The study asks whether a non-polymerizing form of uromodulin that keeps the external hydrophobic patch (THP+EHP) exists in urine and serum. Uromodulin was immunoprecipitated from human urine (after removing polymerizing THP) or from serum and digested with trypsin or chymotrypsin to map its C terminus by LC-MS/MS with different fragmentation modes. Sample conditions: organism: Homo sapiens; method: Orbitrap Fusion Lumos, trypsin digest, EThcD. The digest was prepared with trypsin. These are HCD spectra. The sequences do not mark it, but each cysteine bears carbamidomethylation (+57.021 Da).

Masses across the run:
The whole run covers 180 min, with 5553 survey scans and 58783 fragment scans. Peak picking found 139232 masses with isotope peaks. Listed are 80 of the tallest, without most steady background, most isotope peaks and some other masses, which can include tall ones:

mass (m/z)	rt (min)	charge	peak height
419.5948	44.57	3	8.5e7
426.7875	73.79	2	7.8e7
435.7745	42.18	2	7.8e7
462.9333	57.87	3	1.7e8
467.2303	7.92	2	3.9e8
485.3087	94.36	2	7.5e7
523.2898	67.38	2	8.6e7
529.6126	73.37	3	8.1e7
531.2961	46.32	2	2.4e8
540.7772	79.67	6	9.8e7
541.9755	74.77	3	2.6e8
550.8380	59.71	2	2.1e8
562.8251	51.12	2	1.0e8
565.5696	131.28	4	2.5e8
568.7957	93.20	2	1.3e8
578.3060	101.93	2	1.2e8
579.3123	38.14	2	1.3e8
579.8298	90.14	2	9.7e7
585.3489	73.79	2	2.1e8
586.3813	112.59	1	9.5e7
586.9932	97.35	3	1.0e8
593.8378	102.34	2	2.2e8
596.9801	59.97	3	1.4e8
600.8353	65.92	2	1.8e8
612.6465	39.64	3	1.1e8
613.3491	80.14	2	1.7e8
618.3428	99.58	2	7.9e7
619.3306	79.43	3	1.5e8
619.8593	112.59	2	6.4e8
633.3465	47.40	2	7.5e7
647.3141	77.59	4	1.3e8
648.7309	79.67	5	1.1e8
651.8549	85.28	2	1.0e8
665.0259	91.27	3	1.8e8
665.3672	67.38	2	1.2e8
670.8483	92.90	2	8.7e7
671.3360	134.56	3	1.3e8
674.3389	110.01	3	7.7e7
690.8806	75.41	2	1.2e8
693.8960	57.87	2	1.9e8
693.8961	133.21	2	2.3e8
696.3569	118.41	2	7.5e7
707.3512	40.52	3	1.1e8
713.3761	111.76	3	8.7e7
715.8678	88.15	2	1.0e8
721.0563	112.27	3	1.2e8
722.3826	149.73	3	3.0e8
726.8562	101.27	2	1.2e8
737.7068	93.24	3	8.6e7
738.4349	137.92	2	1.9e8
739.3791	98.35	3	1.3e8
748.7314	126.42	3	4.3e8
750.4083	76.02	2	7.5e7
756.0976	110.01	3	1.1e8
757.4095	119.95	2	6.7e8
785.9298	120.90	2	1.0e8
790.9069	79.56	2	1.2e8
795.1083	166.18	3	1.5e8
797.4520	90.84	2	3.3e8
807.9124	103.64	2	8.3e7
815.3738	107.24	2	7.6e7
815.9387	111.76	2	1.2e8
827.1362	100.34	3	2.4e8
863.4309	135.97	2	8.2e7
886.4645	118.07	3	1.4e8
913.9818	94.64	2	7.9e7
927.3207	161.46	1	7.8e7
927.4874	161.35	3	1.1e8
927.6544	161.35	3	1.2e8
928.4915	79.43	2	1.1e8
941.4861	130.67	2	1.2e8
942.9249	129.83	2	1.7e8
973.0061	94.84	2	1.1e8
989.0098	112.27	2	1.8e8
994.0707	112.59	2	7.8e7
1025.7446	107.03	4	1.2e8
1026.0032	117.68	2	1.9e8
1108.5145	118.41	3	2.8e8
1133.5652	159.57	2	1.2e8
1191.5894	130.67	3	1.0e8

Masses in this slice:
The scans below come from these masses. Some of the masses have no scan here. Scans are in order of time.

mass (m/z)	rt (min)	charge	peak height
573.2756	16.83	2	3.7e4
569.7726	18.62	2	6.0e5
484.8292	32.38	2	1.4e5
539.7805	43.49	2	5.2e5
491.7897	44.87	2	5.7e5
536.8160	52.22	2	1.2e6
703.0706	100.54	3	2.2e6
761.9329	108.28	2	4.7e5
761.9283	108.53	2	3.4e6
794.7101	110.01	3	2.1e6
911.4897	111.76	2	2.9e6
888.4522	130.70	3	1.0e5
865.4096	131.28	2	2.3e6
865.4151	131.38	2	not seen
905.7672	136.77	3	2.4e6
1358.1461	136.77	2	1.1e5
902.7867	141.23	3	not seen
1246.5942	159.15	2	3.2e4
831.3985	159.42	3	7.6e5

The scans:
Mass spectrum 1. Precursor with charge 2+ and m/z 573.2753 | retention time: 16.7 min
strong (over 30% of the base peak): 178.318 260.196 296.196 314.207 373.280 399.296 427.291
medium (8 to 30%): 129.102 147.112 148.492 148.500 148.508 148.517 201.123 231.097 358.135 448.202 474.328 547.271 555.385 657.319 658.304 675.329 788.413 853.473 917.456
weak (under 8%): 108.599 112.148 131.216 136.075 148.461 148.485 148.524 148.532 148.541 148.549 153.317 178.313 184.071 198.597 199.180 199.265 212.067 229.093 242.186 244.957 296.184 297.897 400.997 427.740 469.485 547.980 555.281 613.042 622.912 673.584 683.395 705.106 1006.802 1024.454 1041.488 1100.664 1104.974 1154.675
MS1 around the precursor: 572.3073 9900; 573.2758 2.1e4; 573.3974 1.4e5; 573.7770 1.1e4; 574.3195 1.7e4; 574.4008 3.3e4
Fragment assignments:
ion	m/z
y1 +K	147.112
y4 +GED	448.202
y5 +V	547.271
y6 +Q	675.329
y7 +I	788.413
y8 +E	917.456
b2 +NN	229.093
b3 +E	358.135
y1-18	129.102
y6-18	657.319
y6-17	658.304
b2-17	212.067
Top hit: NNEIQVGEDK (0.90)

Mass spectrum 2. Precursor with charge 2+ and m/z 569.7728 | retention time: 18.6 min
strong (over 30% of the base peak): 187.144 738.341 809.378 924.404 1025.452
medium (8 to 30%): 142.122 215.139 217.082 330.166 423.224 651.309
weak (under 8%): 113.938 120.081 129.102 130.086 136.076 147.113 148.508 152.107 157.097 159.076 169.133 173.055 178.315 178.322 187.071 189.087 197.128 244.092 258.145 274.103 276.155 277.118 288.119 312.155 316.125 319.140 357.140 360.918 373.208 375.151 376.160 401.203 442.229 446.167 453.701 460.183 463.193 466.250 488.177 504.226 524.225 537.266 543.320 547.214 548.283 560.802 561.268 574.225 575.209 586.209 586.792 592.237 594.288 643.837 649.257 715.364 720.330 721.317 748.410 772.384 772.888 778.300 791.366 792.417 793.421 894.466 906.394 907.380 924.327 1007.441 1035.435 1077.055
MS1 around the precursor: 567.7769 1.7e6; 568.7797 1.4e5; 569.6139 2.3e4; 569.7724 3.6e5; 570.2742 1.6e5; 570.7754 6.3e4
Fragment assignments:
ion	m/z
y1 +K	147.113
y2 +E	276.155
y3 +F	423.224
y4 +N	537.266
y5 +G	594.288
y6 +G	651.309
y7 +S	738.341
y8 +A	809.378
y9 +D	924.404
y10 +T	1025.452
b2 +IT	215.139
b3 +D	330.166
b4 +A	401.203
y1-18	129.102
y1-17	130.086
y2-18	258.145
y7-18	720.330
y7-17	721.317
y8-18	791.366
y9-18	906.394
y9-17	907.380
y9-18^2	453.701
y10-18	1007.441
y10-18^2	504.226
b2-18	197.128
b3-18	312.155
a2	187.144
a4	373.208
AS internal	159.076
DA internal	187.071
TD-28 internal	189.087
TD internal	217.082
DAS internal	274.103
FE internal	277.118
TDA internal	288.119
SGGN internal	316.125
GNF internal	319.140
TDAS internal	375.151
GGNF internal	376.160
imm. F	120.081
Top hit: ITDASGGNFEK (0.99)

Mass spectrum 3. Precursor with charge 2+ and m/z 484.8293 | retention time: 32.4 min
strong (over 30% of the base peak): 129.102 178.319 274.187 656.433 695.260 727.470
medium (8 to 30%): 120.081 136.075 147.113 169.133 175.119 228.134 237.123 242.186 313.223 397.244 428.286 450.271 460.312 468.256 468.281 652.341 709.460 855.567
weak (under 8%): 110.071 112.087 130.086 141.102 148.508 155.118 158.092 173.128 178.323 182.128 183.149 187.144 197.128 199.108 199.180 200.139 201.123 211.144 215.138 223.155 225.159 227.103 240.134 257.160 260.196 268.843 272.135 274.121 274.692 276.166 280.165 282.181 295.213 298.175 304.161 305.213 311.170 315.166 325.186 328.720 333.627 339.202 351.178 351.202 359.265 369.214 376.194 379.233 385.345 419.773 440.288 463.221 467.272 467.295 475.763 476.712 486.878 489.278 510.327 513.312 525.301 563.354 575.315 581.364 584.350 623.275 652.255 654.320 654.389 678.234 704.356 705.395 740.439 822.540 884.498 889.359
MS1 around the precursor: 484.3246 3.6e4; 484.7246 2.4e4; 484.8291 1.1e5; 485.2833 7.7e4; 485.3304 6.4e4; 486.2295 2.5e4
Fragment assignments:
ion	m/z
y1 +K	147.113
y2 +I	260.196
y3 +V	359.265
y4 +T	460.312
y6 +PV	656.433
y6^2	328.720
y7 +A	727.470
y8 +K	855.567
y8^2	428.286
b2 +LK	242.186
b3 +A	313.223
b7	709.460
b8 +I	822.540
y1-18	129.102
y1-17	130.086
y8-17^2	419.773
b2-17	225.159
b3-18	295.213
b4-17^2	197.128
PVT-18 internal	280.165
PVT internal	298.175
APVT internal	369.214
PVTV internal	397.244
PVTVI internal	510.327
Top hit: LKAPVTVIK (0.99)

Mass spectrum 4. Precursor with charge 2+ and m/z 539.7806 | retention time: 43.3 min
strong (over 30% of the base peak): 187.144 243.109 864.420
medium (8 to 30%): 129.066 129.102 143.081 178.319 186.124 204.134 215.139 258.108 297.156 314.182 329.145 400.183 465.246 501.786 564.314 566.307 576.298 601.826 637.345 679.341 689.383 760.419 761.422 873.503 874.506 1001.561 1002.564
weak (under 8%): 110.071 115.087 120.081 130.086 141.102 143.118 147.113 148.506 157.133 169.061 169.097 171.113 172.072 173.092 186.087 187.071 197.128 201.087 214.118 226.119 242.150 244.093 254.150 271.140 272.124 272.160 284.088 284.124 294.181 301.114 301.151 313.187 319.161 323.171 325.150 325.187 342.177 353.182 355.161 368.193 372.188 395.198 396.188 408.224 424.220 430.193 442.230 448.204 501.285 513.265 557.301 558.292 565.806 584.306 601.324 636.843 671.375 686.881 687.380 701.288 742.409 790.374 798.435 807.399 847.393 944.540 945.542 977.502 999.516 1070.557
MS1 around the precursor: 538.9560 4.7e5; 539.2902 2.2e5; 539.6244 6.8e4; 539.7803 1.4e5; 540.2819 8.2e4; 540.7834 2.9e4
Fragment assignments:
ion	m/z
y1 +K	147.113
y2 +F	294.181
y3 +N	408.224
y4 +G	465.246
y5 +V	564.314
y6 +D	679.341
y7 +Q	807.399
y8 +G	864.420
y9 +L	977.502
b2 +TL	215.139
b3 +G	272.160
y1-18	129.102
y1-17	130.086
y7-17	790.374
y7-18^2	395.198
y8-17	847.393
b2-18	197.128
b3-18	254.150
a2	187.144
VGN internal	271.140
DVG internal	272.124
GQD internal	301.114
GQDV internal	400.183
imm. F	120.081
Top hit: TLGQDVGNFK (0.99)

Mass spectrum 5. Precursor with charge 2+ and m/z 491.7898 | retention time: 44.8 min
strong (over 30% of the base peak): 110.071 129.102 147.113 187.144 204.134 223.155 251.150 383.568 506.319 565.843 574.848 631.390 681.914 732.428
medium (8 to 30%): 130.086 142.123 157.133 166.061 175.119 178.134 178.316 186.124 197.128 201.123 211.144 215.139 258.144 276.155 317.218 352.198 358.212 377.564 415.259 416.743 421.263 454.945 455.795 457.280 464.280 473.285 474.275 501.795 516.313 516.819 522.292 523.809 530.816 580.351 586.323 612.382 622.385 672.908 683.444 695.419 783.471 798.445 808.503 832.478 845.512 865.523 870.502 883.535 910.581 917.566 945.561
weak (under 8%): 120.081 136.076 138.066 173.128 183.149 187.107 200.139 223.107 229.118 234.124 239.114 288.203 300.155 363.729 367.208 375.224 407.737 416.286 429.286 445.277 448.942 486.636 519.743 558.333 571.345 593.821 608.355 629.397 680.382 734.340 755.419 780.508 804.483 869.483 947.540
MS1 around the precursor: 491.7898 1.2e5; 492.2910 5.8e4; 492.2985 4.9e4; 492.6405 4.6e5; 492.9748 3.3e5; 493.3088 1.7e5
Fragment assignments:
ion	m/z
y1 +K	147.113
y2 +E	276.155
y3 +V	375.224
y4 +F	522.292
y6 +PI	732.428
y7 +L	845.512
b2 +HL	251.150
b5 +PIF	608.355
y1-18	129.102
y1-17	130.086
y2-18	258.144
a2	223.155
PIF internal	358.212
PIFV internal	457.280
PIFVE internal	586.323
imm. H	110.071
imm. F	120.081
Top hit: HLPIFVEK (0.99)

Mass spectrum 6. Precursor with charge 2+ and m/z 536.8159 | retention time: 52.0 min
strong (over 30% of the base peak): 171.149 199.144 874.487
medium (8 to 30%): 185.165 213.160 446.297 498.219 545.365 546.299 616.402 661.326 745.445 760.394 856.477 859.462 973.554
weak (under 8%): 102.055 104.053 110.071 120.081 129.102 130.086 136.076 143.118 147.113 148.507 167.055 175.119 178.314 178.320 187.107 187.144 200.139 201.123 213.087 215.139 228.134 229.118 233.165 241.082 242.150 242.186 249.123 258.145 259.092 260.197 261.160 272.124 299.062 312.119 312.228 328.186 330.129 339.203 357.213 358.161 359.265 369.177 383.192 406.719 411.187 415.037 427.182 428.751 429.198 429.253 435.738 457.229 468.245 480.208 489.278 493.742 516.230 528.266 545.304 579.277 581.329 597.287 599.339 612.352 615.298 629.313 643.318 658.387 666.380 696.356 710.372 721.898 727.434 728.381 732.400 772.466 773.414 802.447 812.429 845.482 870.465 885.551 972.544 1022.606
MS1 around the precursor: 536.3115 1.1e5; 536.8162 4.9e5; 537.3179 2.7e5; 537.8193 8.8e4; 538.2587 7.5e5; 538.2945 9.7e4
Fragment assignments:
ion	m/z
y1 +K	147.113
y2 +I	260.197
y3 +V	359.265
y4 +S	446.297
y5 +V	545.365
y6 +A	616.402
y7 +E	745.445
y8 +E	874.487
y9 +V	973.554
b2 +VV	199.144
b3 +E	328.186
b4 +E	457.229
b5 +A	528.266
y1-18	129.102
y1-17	130.086
y2-18	242.186
y7-18	727.434
y8-18	856.477
b7-18	696.356
a2	171.149
VI-28 internal	185.165
VS internal	187.107
VE-28 internal	201.123
VI internal	213.160
VE internal	229.118
EE-18 internal	241.082
AVS internal	258.145
EE internal	259.092
EEA-18 internal	312.119
EEA internal	330.129
AVSV internal	357.213
VEE internal	358.161
VEEA internal	429.198
imm. E	102.055
Top hit: VVEEAVSVIK (0.99)

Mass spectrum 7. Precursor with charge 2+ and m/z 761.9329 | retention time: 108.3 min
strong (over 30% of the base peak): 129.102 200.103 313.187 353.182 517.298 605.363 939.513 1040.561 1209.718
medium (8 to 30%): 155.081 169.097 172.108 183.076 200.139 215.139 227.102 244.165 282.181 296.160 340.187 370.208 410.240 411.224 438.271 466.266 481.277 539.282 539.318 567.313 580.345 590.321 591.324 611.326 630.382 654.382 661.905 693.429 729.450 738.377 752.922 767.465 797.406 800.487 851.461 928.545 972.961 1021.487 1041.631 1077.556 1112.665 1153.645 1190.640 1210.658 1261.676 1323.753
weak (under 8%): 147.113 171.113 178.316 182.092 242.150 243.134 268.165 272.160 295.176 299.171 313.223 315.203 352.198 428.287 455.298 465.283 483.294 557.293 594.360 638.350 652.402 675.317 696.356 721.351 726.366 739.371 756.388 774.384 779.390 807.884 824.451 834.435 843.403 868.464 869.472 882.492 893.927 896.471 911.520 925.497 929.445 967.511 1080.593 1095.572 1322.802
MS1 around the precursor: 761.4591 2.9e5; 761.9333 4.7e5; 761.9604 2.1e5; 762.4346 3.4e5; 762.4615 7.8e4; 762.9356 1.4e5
Fragment assignments:
ion	m/z
y2 +KP	244.165
y3 +A	315.203
y4 +L	428.287
y6 +PE	654.382
y7 +L	767.465
y8 +D	882.492
y9 +G	939.513
y10 +T	1040.561
y11 +L	1153.645
y12 +G	1210.658
y13 +L	1323.753
b2 +QA	200.103
b3 +L	313.187
b4 +G	370.208
b5 +L	483.294
b8 +TGD	756.388
b9 +L	869.472
b11 +PE	1095.572
y5-18	539.318
b2-18	182.092
b2-17	183.076
b3-18	295.176
b3-17	296.160
b4-18	352.198
b4-17	353.182
b5-18	465.283
b5-17	466.266
b6-17	567.313
b8-18	738.377
b9-18	851.461
b11-18	1077.556
b12-18	1190.640
b13-18	1261.676
a2	172.108
a5	455.298
prec-18^2	752.922
LG internal	171.113
AK internal	200.139
LT internal	215.139
PE internal	227.102
ALG internal	242.150
EL internal	243.134
GLT internal	272.160
LAK internal	313.223
LPE internal	340.187
PELA internal	411.224
Top hit: QALGLTGDLPELAKP (0.90)
Likely also present: AQLPALQAVLPSSVK (2+), giving y1 147.113, b4 410.240, b5 481.277, y5 517.298, b6 594.360, y6 630.382, y7 729.450, y8 800.487, y9 928.545, y10 1041.631, y11 1112.665, y12 1209.718, y13 1322.802

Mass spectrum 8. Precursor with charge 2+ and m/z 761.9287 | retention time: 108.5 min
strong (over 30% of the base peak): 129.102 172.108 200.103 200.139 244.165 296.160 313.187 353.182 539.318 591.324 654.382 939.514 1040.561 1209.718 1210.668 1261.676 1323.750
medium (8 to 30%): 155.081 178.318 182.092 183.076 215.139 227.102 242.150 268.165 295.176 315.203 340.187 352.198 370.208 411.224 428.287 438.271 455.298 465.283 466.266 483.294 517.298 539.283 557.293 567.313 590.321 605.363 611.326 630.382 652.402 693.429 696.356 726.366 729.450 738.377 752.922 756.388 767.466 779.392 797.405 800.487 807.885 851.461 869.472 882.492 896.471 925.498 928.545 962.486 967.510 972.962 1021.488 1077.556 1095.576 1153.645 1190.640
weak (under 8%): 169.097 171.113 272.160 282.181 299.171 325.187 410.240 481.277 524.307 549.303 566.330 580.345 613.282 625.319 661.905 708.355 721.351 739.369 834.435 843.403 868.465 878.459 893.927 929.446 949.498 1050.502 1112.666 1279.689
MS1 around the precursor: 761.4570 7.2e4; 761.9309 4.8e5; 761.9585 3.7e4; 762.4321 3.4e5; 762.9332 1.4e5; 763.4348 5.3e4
The same precursor as scan 7 and at about the same time. Recurring here: that scan's y6, y7, y8, y9, y10, y11, y12 and y13.
Fragment assignments:
ion	m/z
y2 +KP	244.165
y3 +A	315.203
y4 +L	428.287
y6 +PE	654.382
y7 +L	767.466
y8 +D	882.492
y9 +G	939.514
y10 +T	1040.561
y11 +L	1153.645
y12 +G	1210.668
y13 +L	1323.750
b2 +QA	200.103
b3 +L	313.187
b4 +G	370.208
b5 +L	483.294
b8 +TGD	756.388
b9 +L	869.472
b11 +PE	1095.576
b13 +LA	1279.689
y5-18	539.318
b2-18	182.092
b2-17	183.076
b3-18	295.176
b3-17	296.160
b4-18	352.198
b4-17	353.182
b5-18	465.283
b5-17	466.266
b6-18	566.330
b6-17	567.313
b8-18	738.377
b8-17	739.369
b9-18	851.461
b10-17	949.498
b11-18	1077.556
b12-18	1190.640
b13-18	1261.676
a2	172.108
a5	455.298
prec-18^2	752.922
LG internal	171.113
AK internal	200.139
LT internal	215.139
PE internal	227.102
ALG internal	242.150
GLT internal	272.160
LPE internal	340.187
PELA internal	411.224
Top hit: QALGLTGDLPELAKP (0.99)
Likely also present: AQLPALQAVLPSSVK (2+), giving b4 410.240, b5 481.277, y5 517.298, y6 630.382, y7 729.450, y8 800.487, y9 928.545, y11 1112.666, y12 1209.718

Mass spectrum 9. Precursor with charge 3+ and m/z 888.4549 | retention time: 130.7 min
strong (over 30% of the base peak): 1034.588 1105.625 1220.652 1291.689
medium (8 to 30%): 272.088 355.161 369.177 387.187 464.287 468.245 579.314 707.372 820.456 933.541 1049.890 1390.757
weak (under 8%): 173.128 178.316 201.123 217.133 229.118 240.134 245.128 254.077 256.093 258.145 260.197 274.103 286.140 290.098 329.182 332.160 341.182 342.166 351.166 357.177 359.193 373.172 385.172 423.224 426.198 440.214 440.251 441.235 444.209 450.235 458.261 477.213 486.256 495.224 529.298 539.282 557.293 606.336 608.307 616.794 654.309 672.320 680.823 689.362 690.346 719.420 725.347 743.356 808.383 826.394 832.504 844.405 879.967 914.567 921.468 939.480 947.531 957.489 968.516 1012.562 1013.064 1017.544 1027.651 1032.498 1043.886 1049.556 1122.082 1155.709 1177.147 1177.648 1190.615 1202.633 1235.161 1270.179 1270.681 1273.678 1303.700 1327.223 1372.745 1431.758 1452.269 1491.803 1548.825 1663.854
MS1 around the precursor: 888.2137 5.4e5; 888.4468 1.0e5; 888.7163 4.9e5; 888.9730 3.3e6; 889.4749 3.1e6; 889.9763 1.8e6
Fragment assignments:
ion	m/z
y5	606.336
y6 +L	719.420
y7 +L	832.504
y8 +D	947.531
y10 +NE	1190.615
y11 +L	1303.700
y12 +Q	1431.758
y20^2	1122.082
b12^2	616.794
b13^2 +Q	680.823
y12-18^2	707.372
Top hit: DAPHGFAVTHAQQLNEDLLGFLNR (0.90)
Likely also present: LDGTVADATLLQDGFLK (2+), giving b2 229.118, y2 260.197, b3 286.140, b4 387.187, y4 464.287, b5 486.256, b6 557.293, y5 579.314, b7 672.320, b8 743.356, y7 820.456, b9 844.405, y8 933.541, b10 957.489, y9 1034.588, y10 1105.625, y11 1220.652, y12 1291.689, y13 1390.757, y14 1491.803, y15 1548.825, y16 1663.854

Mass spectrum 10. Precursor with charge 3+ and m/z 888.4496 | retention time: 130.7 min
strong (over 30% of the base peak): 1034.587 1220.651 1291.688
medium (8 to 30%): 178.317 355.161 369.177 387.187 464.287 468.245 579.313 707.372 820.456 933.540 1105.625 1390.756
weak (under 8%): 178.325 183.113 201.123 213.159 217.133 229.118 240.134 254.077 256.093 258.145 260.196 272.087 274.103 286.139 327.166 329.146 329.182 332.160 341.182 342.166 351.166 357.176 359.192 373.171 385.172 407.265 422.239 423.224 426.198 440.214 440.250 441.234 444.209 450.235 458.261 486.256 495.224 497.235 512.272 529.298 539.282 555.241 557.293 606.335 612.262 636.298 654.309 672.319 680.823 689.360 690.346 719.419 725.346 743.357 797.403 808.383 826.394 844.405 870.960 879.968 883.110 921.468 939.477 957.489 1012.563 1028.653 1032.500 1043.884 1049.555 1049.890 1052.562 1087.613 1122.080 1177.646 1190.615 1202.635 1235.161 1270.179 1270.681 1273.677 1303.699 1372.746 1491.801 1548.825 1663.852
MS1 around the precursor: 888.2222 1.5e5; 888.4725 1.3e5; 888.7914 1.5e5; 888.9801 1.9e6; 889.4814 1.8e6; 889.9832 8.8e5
Same precursor as scan 9 and at about the same time. Shared peaks include scan 9's b13^2, y5, y6, y10, y11 and y20^2.
Fragment assignments:
ion	m/z
y5	606.335
y6 +L	719.419
y10	1190.615
y11 +L	1303.699
y20^2	1122.080
b13^2	680.823
y12-18^2	707.372
Top hit: DAPHGFAVTHAQQLNEDLLGFLNR (0.60); something unlisted (0.40)
Likely also present: LDGTVADATLLQDGFLK (2+), giving b2 229.118, y2 260.196, b3 286.139, b4 387.187, y3 407.265, y4 464.287, b5 486.256, b6 557.293, y5 579.313, b7 672.319, b8 743.357, y7 820.456, b9 844.405, y8 933.540, b10 957.489, y9 1034.587, y10 1105.625, y11 1220.651, y12 1291.688, y13 1390.756, y14 1491.801, y15 1548.825, y16 1663.852

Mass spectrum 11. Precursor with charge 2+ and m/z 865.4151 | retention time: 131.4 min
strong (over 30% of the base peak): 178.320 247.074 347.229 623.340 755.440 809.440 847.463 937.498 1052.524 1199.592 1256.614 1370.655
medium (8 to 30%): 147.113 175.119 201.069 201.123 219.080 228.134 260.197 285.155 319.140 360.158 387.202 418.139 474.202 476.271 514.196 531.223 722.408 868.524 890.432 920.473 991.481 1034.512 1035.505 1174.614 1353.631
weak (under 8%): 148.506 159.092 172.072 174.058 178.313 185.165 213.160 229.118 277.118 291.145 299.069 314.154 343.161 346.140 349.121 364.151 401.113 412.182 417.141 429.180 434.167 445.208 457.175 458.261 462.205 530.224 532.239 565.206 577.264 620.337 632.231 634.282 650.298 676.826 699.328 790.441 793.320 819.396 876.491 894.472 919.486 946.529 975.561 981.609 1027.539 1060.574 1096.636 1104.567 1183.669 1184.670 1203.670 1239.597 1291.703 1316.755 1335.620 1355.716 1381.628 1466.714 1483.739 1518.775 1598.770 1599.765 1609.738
Fragment assignments:
ion	m/z
y1 +K	147.113
y2 +I	260.197
y3 +S	347.229
y4 +E	476.271
y5 +F	623.340
y6 +V	722.408
y7 +S	809.440
y8 +Q	937.498
y9 +D	1052.524
y10 +F	1199.592
y11 +G	1256.614
y12 +N	1370.655
y13 +I	1483.739
y14 +D	1598.770
b2 +MD	247.074
b3 +I	360.158
b4 +N	474.202
b5 +G	531.223
b7 +FD	793.320
y4-18	458.261
y8-18	919.486
y8-17	920.473
y9-18	1034.512
y9-17	1035.505
y11-17	1239.597
y12-17	1353.631
y12-18^2	676.826
y13-17	1466.714
b4-17	457.175
b5-17	514.196
a2	219.080
NG internal	172.072
SI internal	201.123
IN internal	228.134
DI internal	229.118
FE internal	277.118
ING internal	285.155
NGF internal	319.140
DIN internal	343.161
FES-18 internal	346.140
FES internal	364.151
NGFD internal	434.167
y14 M+1	1599.765
Top hit: MDINGFDQSVFESIK (0.90)

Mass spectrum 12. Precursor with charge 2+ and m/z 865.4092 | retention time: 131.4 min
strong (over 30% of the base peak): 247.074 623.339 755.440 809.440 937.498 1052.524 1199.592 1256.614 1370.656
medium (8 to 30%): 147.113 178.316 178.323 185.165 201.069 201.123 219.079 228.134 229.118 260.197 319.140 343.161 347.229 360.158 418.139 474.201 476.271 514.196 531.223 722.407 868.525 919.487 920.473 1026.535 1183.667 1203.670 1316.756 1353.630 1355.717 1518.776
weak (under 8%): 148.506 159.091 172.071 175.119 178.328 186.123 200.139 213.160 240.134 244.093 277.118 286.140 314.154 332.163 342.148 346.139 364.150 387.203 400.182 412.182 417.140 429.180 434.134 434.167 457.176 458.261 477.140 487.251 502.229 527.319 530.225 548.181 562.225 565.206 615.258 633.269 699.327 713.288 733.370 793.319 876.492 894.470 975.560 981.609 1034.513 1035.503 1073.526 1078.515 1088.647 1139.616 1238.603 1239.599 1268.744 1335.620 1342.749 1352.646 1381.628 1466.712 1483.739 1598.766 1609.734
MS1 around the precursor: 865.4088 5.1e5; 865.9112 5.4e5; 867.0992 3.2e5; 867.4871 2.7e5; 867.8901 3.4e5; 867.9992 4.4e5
The same precursor as scan 11 and at about the same time. The peaks in common include scan 11's y7, y8, y9, y10, y11, y12, y13 and y14.
Fragment assignments:
ion	m/z
y1 +K	147.113
y2 +I	260.197
y3 +S	347.229
y4 +E	476.271
y5 +F	623.339
y6 +V	722.407
y7 +S	809.440
y8 +Q	937.498
y9 +D	1052.524
y10 +F	1199.592
y11 +G	1256.614
y12 +N	1370.656
y13 +I	1483.739
y14 +D	1598.766
b2 +MD	247.074
b3 +I	360.158
b4 +N	474.201
b5 +G	531.223
b7 +FD	793.319
y4-18	458.261
y8-18	919.487
y8-17	920.473
y9-18	1034.513
y9-17	1035.503
y11-18	1238.603
y11-17	1239.599
y12-18	1352.646
y12-17	1353.630
y13-17	1466.712
y13-18^2	733.370
b3-18	342.148
b4-17	457.176
b5-17	514.196
a2	219.079
a3	332.163
NG internal	172.071
IN-28 internal	200.139
SI internal	201.123
IN internal	228.134
DI internal	229.118
DQ internal	244.093
FE internal	277.118
NGF internal	319.140
DIN internal	343.161
FES-18 internal	346.139
FES internal	364.150
DING internal	400.182
NGFD internal	434.167
Top hit: MDINGFDQSVFESIK (0.99)
Likely also present: LVYGDSDLLPGLVVDR (2+), giving y1 175.119, b2 213.160, y7 755.440, y8 868.525, y9 981.609, y11 1183.667, y13 1355.717, y14 1518.776

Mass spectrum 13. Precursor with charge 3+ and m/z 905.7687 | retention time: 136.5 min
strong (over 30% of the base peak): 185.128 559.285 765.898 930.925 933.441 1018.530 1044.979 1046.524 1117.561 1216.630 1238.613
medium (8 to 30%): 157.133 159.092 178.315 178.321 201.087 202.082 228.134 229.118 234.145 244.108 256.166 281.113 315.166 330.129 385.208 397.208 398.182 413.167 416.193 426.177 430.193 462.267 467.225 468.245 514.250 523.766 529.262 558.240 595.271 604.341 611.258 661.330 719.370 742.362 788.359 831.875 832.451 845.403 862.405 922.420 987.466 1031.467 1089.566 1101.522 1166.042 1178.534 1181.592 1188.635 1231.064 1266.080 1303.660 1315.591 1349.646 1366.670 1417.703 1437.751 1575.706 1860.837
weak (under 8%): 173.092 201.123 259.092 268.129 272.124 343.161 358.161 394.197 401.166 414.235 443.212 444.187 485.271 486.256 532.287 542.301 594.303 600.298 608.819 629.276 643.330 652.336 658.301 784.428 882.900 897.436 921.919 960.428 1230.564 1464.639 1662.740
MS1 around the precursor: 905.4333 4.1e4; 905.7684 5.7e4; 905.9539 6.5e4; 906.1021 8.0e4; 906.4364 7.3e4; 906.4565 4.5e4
Fragment assignments:
ion	m/z
y2 +SK	234.145
y3 +Y	397.208
y4 +A	468.245
y7 +TFE	845.403
y8 +D	960.428
y9 +A	1031.467
y10 +F	1178.534
y11 +H	1315.591
y11^2	658.301
y13 +PY	1575.706
y13^2	788.359
y14 +S	1662.740
y14^2	831.875
y16 +PT	1860.837
y16^2	930.925
y17^2 +L	987.466
y18^2 +D	1044.979
y19^2 +L	1101.522
y20^2 +E	1166.042
y21^2 +E	1230.564
y22^2 +A	1266.080
b2 +LA	185.128
b3 +A	256.166
b4 +E	385.208
b5 +E	514.250
b7 +LD	742.362
y16-18^2	921.919
y16-17^2	922.420
a2	157.133
a5	486.256
AAE internal	272.124
AEE internal	330.129
ELD internal	358.161
PYH internal	398.182
AAEE internal	401.166
AEEL internal	443.212
y21^2 M+1	1231.064
Top hit: LAAEELDLPTSPYHFADTFEAYSK (0.99)
Likely also present: EAGWQGYWIDAASSLR (2+), giving b2 201.087, b4 444.187, y4 462.267, y6 604.341, y7 719.370, y8 832.451, y9 1018.530, y10 1181.592, y11 1238.613, y12 1366.670

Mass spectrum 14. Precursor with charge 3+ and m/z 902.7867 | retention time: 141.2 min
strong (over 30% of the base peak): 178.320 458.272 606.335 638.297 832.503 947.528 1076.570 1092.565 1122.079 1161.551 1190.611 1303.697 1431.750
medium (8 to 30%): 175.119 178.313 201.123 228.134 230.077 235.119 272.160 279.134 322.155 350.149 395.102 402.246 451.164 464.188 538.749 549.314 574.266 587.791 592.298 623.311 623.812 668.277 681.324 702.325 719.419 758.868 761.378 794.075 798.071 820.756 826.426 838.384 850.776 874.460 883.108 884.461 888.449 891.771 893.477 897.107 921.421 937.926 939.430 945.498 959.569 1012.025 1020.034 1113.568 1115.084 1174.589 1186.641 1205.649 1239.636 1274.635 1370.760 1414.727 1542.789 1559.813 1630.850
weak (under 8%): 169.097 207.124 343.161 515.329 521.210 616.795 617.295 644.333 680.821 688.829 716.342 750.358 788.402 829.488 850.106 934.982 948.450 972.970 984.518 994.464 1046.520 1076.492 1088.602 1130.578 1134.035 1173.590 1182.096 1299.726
Compared with scan 9, this peptide measures about 43.00 Da heavier. Shared peaks include scan 9's y5, y6, y7, y8, y10, y11, y12 and y20^2. Moved by the same mass, divided by the ion's charge: scan 9's b12^2 to 638.297, b13^2 to 702.325.
Fragment assignments:
ion	m/z
y1 +R	175.119
y3 +LN	402.246
y4 +F	549.314
y5 +G	606.335
y6 +L	719.419
y7 +L	832.503
y8 +D	947.528
y9 +E	1076.570
y10 +N	1190.611
y11 +L	1303.697
y12 +Q	1431.750
y13 +Q	1559.813
y14 +A	1630.850
y15^2 +H	884.461
y16^2 +T	934.982
y17^2 +V	984.518
y18^2 +A	1020.034
y20^2 +GF	1122.079
y21^3 +H	794.075
y22^3 +P	826.426
y23^3 +A	850.106
b2 +(+43.01)-DA	230.077
b4 +PH	464.188
b5 +G	521.210
b6 +F	668.277
b8 +AV	838.384
b9 +T	939.430
b10 +H	1076.492
b10^2	538.749
b11^2 +A	574.266
b12^2 +Q	638.297
b13^2 +Q	702.325
b14^2 +L	758.868
b17^2 +NED	937.926
b18^2 +L	994.464
y10-17	1173.590
y12-17	1414.727
y13-17	1542.789
y20-17^2	1113.568
y21-17^2	1182.096
b9-18	921.421
b14-17^2	750.358
prec-17^3	897.107
AP internal	169.097
VT internal	201.123
PH-28 internal	207.124
LN internal	228.134
PH internal	235.119
AVT internal	272.160
y10-17 M+1	1174.589
Top hit: (+43.01)-DAPHGFAVTHAQQLNEDLLGFLNR (0.55); something unlisted (0.45)

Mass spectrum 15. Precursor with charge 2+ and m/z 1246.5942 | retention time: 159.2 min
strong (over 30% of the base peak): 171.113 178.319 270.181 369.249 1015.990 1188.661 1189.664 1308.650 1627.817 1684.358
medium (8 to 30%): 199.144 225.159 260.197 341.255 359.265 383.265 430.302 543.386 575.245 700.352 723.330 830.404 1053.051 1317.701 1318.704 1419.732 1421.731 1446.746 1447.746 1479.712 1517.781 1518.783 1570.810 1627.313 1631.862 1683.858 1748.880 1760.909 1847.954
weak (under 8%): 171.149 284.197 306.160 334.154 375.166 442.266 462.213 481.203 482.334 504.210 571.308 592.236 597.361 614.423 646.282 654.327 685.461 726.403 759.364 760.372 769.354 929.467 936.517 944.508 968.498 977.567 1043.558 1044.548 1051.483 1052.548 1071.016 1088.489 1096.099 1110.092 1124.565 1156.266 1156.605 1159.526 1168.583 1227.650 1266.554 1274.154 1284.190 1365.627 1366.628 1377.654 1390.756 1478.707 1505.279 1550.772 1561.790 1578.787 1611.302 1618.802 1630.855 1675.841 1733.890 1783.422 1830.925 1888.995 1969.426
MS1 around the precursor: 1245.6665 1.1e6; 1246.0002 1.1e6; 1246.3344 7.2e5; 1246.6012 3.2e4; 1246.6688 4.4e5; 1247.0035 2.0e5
Fragment assignments:
ion	m/z
y2 +LK	260.197
y5 +AYC	654.327
y6 +D	769.354
y9 +EIL	1124.565
y11 +PS	1308.650
y12 +L	1421.731
y13 +E	1550.772
y18^2	1015.990
b2 +WF	334.154
b3 +Q	462.213
y19-18^2	1071.016
a2	306.160
Top hit: WFQPGPNDELPSEILDAYCLK (0.90)

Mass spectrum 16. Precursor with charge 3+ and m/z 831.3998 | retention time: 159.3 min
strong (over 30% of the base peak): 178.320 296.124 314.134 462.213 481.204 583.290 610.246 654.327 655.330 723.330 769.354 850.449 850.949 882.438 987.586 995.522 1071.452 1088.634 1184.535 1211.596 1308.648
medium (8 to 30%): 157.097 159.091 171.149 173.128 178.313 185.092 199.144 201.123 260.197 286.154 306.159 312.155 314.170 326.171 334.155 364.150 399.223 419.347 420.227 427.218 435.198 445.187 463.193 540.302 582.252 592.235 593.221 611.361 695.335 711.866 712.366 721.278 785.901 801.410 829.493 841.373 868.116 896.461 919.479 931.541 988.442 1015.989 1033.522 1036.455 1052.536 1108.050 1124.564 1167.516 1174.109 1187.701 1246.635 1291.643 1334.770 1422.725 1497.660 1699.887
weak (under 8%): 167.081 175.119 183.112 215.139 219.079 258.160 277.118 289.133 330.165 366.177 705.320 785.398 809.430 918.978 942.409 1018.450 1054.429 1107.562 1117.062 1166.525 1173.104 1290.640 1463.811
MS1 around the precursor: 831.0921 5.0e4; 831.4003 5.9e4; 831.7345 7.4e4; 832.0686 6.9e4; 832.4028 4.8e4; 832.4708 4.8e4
Same neutral mass as scan 15, in a different charge state and at about the same time. Shared peaks include scan 15's b2, b3, y2, y5, y6, y9, y11 and y18^2.
Fragment assignments:
ion	m/z
y2 +LK	260.197
y3 +C	420.227
y4 +Y	583.290
y5 +A	654.327
y6 +D	769.354
y7 +L	882.438
y8 +I	995.522
y9 +E	1124.564
y10 +S	1211.596
y11 +P	1308.648
y18^2	1015.989
b2 +WF	334.155
b3 +Q	462.213
b8	942.409
b9 +E	1071.452
b10 +L	1184.535
b13 +PSE	1497.660
y11-18	1290.640
b3-17	445.187
b6-18	695.335
b9-17	1054.429
b10-18	1166.525
b10-17	1167.516
a2	306.159
PS-28 internal	157.097
PS-18 internal	167.081
PS internal	185.092
PSE-18 internal	296.124
SEI-18 internal	312.155
PSE internal	314.134
SEI internal	330.165
PGPN internal	366.177
ELPS internal	427.218
PGPND internal	481.204
PSEIL internal	540.302
PGPNDE internal	610.246
PSEILD internal	655.330
imm. W	159.091
y11-18 M+1	1291.643
Top hit: WFQPGPNDELPSEILDAYCLK (0.99)

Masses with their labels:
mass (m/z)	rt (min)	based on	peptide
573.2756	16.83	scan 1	NNEIQVGEDK
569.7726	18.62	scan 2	ITDASGGNFEK
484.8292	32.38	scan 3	LKAPVTVIK
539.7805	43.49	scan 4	TLGQDVGNFK
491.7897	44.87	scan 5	HLPIFVEK
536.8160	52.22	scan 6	VVEEAVSVIK
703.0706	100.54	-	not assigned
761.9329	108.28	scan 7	QALGLTGDLPELAKP
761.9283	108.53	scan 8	QALGLTGDLPELAKP
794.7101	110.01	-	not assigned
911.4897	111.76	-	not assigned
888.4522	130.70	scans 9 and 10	DAPHGFAVTHAQQLNEDLLGFLNR
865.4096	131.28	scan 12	MDINGFDQSVFESIK
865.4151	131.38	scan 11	MDINGFDQSVFESIK
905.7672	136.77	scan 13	LAAEELDLPTSPYHFADTFEAYSK
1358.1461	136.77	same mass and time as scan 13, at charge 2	LAAEELDLPTSPYHFADTFEAYSK
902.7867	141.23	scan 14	(+43.01)-DAPHGFAVTHAQQLNEDLLGFLNR (uncertain)
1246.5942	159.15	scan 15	WFQPGPNDELPSEILDAYCLK
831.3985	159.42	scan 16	WFQPGPNDELPSEILDAYCLK